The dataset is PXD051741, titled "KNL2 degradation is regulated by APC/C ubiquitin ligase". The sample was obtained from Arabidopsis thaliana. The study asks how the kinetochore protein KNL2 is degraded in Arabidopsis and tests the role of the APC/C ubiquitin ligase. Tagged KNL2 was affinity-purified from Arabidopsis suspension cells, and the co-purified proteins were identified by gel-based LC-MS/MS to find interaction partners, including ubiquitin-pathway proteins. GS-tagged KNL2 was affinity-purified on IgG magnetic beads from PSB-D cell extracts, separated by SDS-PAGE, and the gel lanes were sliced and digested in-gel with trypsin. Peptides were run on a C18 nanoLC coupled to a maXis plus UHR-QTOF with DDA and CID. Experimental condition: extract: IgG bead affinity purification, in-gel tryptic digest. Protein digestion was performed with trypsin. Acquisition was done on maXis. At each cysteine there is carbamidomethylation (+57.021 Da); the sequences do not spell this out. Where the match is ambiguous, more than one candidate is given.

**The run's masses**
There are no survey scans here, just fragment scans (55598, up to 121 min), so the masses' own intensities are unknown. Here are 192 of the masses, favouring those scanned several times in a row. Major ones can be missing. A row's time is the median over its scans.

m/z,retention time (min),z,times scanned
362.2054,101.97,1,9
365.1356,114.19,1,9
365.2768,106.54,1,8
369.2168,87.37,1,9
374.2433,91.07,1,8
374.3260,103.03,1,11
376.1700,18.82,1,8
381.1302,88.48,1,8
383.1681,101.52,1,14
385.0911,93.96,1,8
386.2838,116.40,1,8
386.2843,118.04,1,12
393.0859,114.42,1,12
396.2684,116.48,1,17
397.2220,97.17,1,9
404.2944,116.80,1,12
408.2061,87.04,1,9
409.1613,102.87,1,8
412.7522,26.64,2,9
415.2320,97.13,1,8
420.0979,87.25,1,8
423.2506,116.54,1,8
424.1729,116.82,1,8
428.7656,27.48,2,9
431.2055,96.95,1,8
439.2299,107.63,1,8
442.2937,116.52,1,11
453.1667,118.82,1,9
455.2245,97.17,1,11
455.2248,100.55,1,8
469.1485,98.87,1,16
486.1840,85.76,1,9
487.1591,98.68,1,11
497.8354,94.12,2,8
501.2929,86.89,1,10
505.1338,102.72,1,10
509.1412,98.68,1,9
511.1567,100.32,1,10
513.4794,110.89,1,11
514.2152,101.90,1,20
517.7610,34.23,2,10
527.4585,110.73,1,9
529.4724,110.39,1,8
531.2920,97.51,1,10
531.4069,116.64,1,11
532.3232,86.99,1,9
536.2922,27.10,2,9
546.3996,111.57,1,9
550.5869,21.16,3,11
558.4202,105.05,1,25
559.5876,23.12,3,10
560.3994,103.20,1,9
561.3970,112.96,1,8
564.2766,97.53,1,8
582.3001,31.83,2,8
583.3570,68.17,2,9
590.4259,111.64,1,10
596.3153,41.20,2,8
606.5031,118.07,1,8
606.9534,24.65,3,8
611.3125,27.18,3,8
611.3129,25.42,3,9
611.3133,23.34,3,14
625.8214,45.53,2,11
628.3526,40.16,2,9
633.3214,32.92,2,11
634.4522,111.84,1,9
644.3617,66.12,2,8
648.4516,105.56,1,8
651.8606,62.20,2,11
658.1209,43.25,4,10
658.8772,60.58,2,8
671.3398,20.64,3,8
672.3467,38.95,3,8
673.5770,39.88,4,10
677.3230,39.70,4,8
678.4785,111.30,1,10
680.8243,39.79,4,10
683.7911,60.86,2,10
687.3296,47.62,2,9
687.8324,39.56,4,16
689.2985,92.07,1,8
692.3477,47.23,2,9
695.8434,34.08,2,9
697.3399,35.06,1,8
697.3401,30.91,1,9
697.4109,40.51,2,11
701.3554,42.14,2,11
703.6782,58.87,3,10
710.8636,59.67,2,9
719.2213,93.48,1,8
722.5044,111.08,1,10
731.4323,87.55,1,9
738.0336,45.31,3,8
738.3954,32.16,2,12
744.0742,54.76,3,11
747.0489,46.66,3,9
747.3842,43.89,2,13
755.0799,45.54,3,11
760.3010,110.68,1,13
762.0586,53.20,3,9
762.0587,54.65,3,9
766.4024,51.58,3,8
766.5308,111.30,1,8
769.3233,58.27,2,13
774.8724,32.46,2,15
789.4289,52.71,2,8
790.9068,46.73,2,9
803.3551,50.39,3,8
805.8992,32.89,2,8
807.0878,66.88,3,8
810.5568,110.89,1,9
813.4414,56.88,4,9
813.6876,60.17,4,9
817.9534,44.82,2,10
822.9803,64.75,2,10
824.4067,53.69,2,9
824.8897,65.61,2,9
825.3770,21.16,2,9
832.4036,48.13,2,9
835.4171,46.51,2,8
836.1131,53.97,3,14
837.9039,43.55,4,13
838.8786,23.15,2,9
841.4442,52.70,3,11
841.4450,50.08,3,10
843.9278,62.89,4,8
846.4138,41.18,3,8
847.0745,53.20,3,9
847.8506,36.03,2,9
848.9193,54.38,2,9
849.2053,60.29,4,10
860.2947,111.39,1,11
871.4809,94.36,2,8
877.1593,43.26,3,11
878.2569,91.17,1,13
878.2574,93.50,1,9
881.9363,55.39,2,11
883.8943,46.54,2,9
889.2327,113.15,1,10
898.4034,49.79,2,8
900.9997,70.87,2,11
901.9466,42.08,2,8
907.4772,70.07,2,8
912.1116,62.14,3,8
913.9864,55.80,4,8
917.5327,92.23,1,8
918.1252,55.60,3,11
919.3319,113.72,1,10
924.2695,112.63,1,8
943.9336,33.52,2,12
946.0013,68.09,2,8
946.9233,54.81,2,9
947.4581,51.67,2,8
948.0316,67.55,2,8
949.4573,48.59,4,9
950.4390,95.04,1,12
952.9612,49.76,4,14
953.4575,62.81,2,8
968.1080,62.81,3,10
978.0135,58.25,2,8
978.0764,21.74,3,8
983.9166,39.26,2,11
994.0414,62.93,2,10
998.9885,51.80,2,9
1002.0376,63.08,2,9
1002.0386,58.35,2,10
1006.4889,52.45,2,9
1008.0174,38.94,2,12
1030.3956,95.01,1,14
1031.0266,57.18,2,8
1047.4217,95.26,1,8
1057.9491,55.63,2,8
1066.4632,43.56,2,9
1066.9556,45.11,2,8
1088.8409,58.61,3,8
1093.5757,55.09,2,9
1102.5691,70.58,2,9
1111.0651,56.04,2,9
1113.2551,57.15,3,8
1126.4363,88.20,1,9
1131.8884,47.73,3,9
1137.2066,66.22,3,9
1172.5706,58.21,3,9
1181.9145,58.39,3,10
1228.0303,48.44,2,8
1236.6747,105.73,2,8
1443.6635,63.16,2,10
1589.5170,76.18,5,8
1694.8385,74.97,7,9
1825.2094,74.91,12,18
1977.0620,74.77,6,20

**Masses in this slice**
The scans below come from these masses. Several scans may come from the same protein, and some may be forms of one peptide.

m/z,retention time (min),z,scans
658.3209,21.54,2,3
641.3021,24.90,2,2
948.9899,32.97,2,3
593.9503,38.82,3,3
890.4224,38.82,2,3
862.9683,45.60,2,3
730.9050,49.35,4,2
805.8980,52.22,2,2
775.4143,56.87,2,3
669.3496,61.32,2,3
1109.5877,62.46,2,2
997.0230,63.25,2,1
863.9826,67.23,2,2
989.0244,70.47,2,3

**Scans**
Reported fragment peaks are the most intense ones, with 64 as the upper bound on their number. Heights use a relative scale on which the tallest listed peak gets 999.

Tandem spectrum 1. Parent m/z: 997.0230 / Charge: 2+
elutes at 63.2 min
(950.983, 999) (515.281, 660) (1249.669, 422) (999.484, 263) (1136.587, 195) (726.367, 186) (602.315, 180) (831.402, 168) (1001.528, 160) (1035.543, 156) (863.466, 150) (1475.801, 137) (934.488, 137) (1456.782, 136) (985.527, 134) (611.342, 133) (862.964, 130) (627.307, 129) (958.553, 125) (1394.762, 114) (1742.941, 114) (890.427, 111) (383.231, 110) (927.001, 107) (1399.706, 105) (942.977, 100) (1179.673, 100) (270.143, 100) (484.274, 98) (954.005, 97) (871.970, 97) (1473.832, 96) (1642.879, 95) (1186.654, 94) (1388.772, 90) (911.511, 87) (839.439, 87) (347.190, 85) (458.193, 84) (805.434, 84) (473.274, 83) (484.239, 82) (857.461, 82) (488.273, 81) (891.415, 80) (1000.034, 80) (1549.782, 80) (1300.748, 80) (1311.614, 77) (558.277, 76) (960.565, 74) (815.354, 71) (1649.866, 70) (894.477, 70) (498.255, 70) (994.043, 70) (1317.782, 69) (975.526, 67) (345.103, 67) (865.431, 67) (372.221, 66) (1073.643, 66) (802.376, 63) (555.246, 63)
Call: LTEVDSVLTTGEIM[Oxidation]DLIK, good
Source protein: Protein NAR1 (NAR1, Q94CL6)
Peak assignments: y8 (934.488), y9 (1035.543), y10 (1136.587), y11 (1249.669), y15 (1649.866), b5 (558.277), b8 (857.461), b7-H2O (726.367)

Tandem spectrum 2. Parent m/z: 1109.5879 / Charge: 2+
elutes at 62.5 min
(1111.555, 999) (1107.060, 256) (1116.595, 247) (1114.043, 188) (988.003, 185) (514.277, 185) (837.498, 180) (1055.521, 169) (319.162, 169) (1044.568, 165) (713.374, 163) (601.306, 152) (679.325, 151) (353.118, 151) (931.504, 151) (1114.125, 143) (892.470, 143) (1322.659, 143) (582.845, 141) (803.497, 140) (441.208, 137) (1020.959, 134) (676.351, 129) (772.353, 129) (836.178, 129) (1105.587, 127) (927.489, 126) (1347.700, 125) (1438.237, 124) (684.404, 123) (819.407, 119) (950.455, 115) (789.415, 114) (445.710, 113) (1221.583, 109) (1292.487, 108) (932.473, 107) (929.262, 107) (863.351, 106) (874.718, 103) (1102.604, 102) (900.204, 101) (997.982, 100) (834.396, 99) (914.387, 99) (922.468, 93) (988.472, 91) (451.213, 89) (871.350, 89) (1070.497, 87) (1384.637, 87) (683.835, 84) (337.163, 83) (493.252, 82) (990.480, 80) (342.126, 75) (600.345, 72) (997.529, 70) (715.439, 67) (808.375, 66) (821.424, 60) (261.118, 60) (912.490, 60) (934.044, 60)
Call: INTAEFLGGSLAGSNVVGVIDGK, tentative
Source protein: High mobility group B protein 15 (HMGB15, Q9MAT6), if the peptide is right
Peak assignments: y3 (319.162), y11 (1044.568), b7 (789.415), b10 (990.480), y11-NH3 2+ (514.277)

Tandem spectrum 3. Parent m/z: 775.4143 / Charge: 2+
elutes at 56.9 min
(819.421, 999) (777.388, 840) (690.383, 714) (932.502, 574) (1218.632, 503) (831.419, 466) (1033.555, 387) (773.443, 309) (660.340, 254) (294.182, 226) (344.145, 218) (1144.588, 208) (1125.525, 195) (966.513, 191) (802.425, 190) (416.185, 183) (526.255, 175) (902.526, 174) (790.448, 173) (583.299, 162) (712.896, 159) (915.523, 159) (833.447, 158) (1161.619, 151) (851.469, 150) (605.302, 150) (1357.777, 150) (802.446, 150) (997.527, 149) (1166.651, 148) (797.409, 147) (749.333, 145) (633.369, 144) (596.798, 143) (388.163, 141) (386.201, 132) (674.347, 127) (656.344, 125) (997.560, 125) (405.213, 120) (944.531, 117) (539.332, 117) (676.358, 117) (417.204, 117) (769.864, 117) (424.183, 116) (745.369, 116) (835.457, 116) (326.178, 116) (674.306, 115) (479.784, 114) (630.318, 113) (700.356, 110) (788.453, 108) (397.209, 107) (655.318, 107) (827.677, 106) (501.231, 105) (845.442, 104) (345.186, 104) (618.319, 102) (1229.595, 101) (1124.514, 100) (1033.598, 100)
Call: ALFGQTIEGPLEFK, firm
Source protein: Protein NAR1 (NAR1, Q94CL6)
Peak assignments: y2 (294.182), y5 (633.369), y6 (690.383), y7 (819.421), y8 (932.502), y9 (1033.555), y10 (1161.619), y11 (1218.632), b6 (618.319), y3-H2O (405.213), y10-NH3 (1144.588), y12-H2O 2+ (674.347), IEGP internal (397.209)

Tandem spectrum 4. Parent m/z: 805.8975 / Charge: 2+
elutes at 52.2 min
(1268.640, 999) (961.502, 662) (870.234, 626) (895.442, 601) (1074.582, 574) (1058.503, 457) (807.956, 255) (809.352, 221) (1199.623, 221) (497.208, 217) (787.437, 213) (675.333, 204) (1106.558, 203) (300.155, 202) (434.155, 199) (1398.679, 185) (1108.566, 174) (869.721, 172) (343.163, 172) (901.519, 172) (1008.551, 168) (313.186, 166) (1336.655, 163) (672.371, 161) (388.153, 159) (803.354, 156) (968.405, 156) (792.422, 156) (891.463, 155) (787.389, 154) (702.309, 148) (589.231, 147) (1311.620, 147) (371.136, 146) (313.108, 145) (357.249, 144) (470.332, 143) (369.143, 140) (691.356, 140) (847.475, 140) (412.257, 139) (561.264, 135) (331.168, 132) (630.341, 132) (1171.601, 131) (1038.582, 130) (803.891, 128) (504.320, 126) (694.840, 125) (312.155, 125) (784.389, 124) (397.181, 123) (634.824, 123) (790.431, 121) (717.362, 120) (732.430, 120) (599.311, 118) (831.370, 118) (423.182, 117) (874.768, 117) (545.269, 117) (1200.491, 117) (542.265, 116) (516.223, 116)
Call: NVEPIYGFASGGPFR, good
Source protein: Transcription initiation factor TFIID subunit 6 (TAF6, Q9MAU3)
Peak assignments: y7 (691.356), y9 (895.442), y10 (1058.503), y11 (1171.601), y12 (1268.640), y12 2+ (634.824), b3 (343.163), b4-NH3 (423.182)

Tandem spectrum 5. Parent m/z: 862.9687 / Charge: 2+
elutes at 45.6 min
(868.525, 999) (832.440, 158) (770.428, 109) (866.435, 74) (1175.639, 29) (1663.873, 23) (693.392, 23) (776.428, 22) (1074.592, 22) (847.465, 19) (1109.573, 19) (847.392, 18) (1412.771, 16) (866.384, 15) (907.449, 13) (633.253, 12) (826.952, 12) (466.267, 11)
Call: ANPGPITGGLAPIYGAAGK, good
Source protein: Sphingosine-1-phosphate lyase (DPL1, Q9C509)
Peak assignments: y8 (776.428), y9 (847.465), y12 (1074.592), y13 (1175.639), y15 2+ (693.392), y17 2+ (770.428)

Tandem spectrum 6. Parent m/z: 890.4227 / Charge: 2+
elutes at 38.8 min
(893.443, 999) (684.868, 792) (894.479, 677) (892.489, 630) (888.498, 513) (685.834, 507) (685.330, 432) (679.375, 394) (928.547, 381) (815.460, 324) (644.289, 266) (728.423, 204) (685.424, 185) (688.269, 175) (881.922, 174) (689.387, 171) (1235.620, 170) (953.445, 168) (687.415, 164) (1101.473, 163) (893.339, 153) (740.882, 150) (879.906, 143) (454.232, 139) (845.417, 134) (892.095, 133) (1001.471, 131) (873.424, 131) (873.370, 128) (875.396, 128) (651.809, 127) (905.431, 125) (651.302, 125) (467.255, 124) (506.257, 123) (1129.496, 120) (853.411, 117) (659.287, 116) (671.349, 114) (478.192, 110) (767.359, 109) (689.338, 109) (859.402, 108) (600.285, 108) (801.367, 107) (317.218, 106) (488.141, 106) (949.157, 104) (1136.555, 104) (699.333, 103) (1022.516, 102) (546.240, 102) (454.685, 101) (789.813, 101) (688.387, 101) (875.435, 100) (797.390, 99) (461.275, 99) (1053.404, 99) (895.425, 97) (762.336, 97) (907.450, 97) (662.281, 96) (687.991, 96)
Call: GEDDKVNDLDSQFLGK, good
Source protein: Kinetochore protein NDC80 homolog (NDC80, Q9M1G5)
Peak assignments: y3 (317.218), y6 (679.375), y9 (1022.516), y10 (1136.555), y11 (1235.620), y14 2+ (797.390), b6 (644.289), b8 (873.370), b10 (1101.473), y15-NH3 2+ (853.411), p-NH3 2+ (881.922)

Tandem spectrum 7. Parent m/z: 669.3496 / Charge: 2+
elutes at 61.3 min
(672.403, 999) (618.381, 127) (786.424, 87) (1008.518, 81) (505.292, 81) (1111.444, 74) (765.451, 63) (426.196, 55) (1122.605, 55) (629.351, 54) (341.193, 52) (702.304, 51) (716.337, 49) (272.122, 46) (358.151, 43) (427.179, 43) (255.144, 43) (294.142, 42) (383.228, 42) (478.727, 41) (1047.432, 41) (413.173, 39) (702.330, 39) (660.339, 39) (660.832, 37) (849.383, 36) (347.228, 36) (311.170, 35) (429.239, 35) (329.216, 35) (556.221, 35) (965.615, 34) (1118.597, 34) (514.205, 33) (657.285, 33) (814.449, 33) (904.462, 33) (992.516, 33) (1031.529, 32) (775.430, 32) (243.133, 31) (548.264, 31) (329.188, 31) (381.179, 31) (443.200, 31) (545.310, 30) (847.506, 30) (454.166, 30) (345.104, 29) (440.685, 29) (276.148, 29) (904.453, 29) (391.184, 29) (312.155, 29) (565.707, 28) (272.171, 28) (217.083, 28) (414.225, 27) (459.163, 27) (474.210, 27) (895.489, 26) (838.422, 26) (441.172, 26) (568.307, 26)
Call: QSLDEFLSALSK, firm
Source protein: Protein NAR1 (NAR1, Q94CL6)
Peak assignments: y3 (347.228), y5 (505.292), y6 (618.381), y7 (765.451), y7 2+ (383.228), y10 (1122.605), y3-H2O (329.216), b3-H2O (311.170), b3-NH3 (312.155), b4-H2O (426.196), b4-NH3 (427.179), b5-NH3 (556.221), b6-H2O (702.304), p-H2O 2+ (660.339), p-NH3 2+ (660.832)

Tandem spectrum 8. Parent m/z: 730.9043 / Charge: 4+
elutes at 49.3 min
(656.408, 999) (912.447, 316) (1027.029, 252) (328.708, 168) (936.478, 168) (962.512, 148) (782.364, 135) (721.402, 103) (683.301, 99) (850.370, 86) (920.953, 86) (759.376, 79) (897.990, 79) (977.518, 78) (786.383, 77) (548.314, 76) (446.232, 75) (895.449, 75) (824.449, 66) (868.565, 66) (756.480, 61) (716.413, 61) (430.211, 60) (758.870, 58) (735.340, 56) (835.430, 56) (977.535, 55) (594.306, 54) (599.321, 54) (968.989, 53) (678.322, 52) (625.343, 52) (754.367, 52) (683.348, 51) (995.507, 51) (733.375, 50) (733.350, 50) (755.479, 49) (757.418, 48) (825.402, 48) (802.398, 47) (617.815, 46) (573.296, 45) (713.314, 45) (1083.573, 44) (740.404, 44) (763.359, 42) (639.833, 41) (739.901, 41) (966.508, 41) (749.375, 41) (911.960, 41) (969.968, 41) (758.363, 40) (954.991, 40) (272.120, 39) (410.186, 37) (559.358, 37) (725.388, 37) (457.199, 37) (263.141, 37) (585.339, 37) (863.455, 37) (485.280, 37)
Call: VIPHTPAPGQKPITLEDEELVPSALIR, good
Source protein: Plant UBX domain-containing protein 2 (PUX2, Q9ZU93)
Peak assignments: y5 (559.358), y6 (656.408), y6 2+ (328.708), y7 (755.479), y8 (868.565), b5 (548.314), b7 (716.413), b17 2+ (897.990), b18 2+ (962.512), b19 2+ (1027.029), b20 2+ (1083.573)

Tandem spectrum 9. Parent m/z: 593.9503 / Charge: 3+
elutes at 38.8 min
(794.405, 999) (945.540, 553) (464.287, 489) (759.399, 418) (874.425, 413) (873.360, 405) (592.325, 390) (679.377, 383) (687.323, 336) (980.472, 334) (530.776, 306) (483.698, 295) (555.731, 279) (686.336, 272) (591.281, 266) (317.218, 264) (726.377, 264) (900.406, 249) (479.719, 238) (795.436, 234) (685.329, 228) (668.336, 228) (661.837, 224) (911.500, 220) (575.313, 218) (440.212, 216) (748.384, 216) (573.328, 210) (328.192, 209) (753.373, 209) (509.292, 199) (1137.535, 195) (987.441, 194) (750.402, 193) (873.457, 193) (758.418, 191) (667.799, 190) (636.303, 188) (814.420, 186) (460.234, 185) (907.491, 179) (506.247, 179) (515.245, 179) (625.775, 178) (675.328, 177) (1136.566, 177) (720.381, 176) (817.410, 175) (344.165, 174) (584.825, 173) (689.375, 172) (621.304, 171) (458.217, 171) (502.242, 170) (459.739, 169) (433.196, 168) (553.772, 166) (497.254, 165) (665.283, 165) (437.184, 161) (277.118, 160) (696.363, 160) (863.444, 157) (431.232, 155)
The same neutral mass as scan 6, in a different charge state and at about the same time. Recurring here: that scan's b8, y3, y6 and y10.
Call: GEDDKVNDLDSQFLGK, good
Source protein: Kinetochore protein NDC80 homolog (NDC80, Q9M1G5)
Peak assignments: y3 (317.218), y4 (464.287), y6 (679.377), y7 (794.405), y8 (907.491), y10 (1136.566), b8 (873.360), b8 2+ (437.184)

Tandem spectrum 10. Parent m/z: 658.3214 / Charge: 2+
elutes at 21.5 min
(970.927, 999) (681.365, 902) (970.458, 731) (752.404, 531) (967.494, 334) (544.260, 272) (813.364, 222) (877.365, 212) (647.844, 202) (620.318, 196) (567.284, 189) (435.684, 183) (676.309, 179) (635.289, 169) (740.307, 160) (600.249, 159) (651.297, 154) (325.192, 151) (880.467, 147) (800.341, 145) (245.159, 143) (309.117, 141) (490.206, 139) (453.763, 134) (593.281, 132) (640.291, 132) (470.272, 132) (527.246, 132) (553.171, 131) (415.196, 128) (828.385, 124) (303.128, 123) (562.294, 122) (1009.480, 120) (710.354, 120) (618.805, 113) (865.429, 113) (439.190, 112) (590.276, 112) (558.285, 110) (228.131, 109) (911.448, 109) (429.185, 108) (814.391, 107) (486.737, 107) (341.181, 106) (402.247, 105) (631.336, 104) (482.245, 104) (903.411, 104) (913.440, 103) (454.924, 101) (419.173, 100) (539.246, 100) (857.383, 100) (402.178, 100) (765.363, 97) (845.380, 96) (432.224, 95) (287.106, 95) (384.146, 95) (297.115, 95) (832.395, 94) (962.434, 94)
Call: FNSSQAPNPTPR, good
Source protein: Plant UBX domain-containing protein 2 (PUX2, Q9ZU93)
Peak assignments: y4 (470.272), y6 (681.365), y6 2+ (341.181), y7 (752.404), y8 (880.467), y9 (967.494), y5-NH3 (567.284), y8-NH3 2+ (432.224), SSQ internal (303.128)

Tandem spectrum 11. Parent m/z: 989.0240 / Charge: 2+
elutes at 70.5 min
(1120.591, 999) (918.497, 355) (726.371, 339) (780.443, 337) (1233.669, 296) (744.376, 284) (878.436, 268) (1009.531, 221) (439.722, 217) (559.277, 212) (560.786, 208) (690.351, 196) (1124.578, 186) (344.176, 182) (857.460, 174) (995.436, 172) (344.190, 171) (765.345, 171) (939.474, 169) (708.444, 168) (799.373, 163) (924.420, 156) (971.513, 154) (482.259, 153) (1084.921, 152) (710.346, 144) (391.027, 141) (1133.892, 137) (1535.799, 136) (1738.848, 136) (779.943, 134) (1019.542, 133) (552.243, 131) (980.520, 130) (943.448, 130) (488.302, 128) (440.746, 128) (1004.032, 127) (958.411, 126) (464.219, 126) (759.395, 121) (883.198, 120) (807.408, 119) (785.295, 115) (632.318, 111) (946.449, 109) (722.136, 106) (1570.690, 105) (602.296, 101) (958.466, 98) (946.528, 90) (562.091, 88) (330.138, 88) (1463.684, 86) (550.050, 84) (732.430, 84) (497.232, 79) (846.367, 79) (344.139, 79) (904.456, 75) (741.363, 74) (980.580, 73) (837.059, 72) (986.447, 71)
Relative to scan 1, this peptide measures about 16.00 Da lighter. Shared peaks include that scan's b8. Moved by the same mass: scan 1's y8 to 918.497, y9 to 1019.542, y10 to 1120.591, y11 to 1233.669.
Call: LTEVDSVLTTGEIMDLIK, good
Source protein: Protein NAR1 (NAR1, Q94CL6)
Peak assignments: y4 (488.302), y6 (732.430), y8 (918.497), y9 (1019.542), y10 (1120.591), y11 (1233.669), b7 (744.376), b8 (857.460), y14-NH3 2+ (759.395), b7-H2O (726.371), p-NH3 2+ (980.520)

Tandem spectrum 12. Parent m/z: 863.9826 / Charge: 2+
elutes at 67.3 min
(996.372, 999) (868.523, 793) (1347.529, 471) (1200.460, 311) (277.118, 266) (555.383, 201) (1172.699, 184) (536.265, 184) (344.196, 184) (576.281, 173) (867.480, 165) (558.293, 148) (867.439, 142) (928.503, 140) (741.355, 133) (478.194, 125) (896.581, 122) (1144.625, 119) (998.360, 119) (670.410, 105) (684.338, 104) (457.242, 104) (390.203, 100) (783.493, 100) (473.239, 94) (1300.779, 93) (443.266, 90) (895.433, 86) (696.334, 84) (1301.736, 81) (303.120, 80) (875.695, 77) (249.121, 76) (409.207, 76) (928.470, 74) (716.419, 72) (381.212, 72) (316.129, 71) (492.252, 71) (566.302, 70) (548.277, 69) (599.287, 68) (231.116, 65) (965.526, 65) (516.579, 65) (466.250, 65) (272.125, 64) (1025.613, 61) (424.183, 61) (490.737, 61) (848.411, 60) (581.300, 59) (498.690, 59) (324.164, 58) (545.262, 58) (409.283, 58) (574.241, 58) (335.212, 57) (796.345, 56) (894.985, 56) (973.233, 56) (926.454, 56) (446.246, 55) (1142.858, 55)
Call: EPSLQFELLDPVLVK, good
Source protein: Plant UBX domain-containing protein 2 (PUX2, Q9ZU93)
Peak assignments: y5 (555.383), y6 (670.410), y7 (783.493), y8 (896.581), y9 (1025.613), y10 (1172.699), b4-H2O (409.207), b6-H2O (684.338), b8-H2O (926.454)

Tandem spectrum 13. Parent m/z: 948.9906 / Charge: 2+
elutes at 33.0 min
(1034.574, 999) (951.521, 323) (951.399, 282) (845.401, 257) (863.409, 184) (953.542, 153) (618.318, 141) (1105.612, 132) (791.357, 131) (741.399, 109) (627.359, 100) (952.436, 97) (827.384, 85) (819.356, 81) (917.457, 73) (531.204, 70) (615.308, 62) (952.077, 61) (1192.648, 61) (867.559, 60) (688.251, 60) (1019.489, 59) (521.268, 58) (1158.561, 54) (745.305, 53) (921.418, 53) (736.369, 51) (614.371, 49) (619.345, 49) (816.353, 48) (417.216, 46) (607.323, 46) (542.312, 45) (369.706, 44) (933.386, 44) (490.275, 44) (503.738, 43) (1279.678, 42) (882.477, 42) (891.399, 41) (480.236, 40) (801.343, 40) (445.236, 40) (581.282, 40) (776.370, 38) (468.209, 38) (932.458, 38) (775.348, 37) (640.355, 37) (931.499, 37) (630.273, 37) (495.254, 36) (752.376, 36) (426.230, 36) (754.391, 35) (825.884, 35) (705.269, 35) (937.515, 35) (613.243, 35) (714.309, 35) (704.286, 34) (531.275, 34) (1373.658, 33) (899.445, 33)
Call: VLGSSSSSSAPPVNPIQNR, firm
Source protein: Plant UBX domain-containing protein 2 (PUX2, Q9ZU93)
Peak assignments: y3 (417.216), y5 (627.359), y6 (741.399), y8 (937.515), y9 (1034.574), y10 (1105.612), y11 (1192.648), y12 (1279.678), y18 2+ (899.445), b6 (531.275), b7 (618.318), b10 (863.409), b5-H2O (426.230), b10-H2O (845.401)

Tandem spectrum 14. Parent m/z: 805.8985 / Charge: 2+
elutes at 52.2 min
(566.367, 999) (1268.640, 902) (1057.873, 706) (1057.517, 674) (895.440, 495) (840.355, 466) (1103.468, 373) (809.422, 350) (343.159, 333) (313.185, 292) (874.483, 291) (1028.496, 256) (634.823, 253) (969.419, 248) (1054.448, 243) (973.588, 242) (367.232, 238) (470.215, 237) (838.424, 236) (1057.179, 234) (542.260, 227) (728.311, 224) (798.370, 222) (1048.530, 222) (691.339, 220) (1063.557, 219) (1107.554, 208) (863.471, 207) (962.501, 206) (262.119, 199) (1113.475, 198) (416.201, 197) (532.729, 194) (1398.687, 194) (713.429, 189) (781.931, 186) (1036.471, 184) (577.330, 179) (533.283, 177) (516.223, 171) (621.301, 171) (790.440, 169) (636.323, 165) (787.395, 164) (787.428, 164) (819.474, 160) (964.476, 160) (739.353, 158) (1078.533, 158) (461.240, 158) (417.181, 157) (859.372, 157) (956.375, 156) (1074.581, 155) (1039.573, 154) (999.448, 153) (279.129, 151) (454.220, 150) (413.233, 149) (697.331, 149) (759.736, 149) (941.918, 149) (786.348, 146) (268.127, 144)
Same precursor as scan 4 and at about the same time. Recurring here: scan 4's b3, y7, y9, y12 and y12 2+.
Call: NVEPIYGFASGGPFR, good
Source protein: Transcription initiation factor TFIID subunit 6 (TAF6, Q9MAU3)
Peak assignments: y5 (533.283), y7 (691.339), y8 (838.424), y9 (895.440), y12 (1268.640), y12 2+ (634.823), b3 (343.159), b10 (1078.533)

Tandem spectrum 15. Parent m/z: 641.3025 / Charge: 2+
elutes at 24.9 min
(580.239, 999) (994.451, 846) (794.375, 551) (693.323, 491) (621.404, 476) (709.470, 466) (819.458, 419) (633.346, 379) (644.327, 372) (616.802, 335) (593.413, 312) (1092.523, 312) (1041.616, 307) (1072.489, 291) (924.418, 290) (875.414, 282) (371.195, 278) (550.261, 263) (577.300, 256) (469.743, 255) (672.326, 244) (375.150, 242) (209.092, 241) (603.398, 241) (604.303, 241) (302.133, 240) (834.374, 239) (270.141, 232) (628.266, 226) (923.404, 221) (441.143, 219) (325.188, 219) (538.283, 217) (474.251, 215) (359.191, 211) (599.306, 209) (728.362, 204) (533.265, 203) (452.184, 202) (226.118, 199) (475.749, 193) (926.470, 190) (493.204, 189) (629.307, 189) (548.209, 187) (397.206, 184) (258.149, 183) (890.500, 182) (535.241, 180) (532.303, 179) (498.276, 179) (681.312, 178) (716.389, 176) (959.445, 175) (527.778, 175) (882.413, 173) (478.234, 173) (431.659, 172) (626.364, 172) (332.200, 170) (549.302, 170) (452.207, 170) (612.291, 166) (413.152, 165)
Call: TSVAETISGCEK, firm
Source protein: Kinetochore protein NDC80 homolog (NDC80, Q9M1G5)
Peak assignments: y4 (493.204), y5 (580.239), y6 (693.323), y7 (794.375), y8 (923.404), y9 (994.451), b4 (359.191), y2-H2O (258.149), b3-H2O (270.141), AET internal (302.133)

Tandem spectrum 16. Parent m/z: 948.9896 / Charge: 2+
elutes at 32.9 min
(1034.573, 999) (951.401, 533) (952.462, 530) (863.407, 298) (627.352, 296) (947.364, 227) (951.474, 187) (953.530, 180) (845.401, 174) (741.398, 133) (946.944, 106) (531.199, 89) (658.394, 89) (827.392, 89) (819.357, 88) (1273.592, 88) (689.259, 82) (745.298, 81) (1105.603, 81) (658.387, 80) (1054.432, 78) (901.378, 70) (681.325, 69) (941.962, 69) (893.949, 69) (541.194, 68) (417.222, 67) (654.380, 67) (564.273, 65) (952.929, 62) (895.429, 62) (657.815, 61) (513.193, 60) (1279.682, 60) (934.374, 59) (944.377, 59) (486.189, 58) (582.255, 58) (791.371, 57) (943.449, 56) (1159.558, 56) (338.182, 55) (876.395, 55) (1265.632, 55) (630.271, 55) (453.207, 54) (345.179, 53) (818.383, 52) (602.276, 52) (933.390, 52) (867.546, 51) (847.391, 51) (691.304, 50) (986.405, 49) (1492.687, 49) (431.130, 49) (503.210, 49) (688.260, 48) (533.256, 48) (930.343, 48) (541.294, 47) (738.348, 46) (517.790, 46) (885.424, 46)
The same precursor as scan 13 and at about the same time. Recurring here: scan 13's b10, y3, y5, y6, y9, y10 and y12.
Call: VLGSSSSSSAPPVNPIQNR, good
Source protein: Plant UBX domain-containing protein 2 (PUX2, Q9ZU93)
Peak assignments: y3 (417.222), y5 (627.352), y6 (741.398), y9 (1034.573), y9 2+ (517.790), y10 (1105.603), y12 (1279.682), b10 (863.407), b10-H2O (845.401), LGSS internal (345.179)

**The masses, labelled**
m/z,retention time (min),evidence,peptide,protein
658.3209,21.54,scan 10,FNSSQAPNPTPR,PUX2
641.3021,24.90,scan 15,TSVAETISGCEK,NDC80
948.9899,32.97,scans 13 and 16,VLGSSSSSSAPPVNPIQNR,PUX2
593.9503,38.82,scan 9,GEDDKVNDLDSQFLGK,NDC80
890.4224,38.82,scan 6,GEDDKVNDLDSQFLGK,NDC80
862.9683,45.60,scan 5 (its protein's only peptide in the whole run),ANPGPITGGLAPIYGAAGK,DPL1 (rests on one peptide)
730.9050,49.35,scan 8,VIPHTPAPGQKPITLEDEELVPSALIR,PUX2
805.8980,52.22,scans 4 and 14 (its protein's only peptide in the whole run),NVEPIYGFASGGPFR,TAF6 (rests on one peptide)
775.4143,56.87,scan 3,ALFGQTIEGPLEFK,NAR1
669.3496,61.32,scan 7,QSLDEFLSALSK,NAR1
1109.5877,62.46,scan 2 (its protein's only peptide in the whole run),INTAEFLGGSLAGSNVVGVIDGK (uncertain),"HMGB15, if the peptide is right (rests on one peptide)"
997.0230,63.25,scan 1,LTEVDSVLTTGEIM[Oxidation]DLIK,NAR1
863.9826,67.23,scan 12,EPSLQFELLDPVLVK,PUX2
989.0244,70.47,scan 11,LTEVDSVLTTGEIMDLIK,NAR1

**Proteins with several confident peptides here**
- Scans 1, 3, 7 and 11: 3 peptides of Protein NAR1 (NAR1, Q94CL6). These scans cover residues 79-90, 259-276 and 324-337 of its 474 residues.
- Scans 6, 9 and 15: 2 peptides of Kinetochore protein NDC80 homolog (NDC80, Q9M1G5). These scans cover residues 190-205 and 211-222 of its 568 residues.
- Scans 8, 10, 12, 13 and 16: 4 peptides of Plant UBX domain-containing protein 2 (PUX2, Q9ZU93). These scans cover residues 30-60, 389-403 and 406-432 of its 458 residues.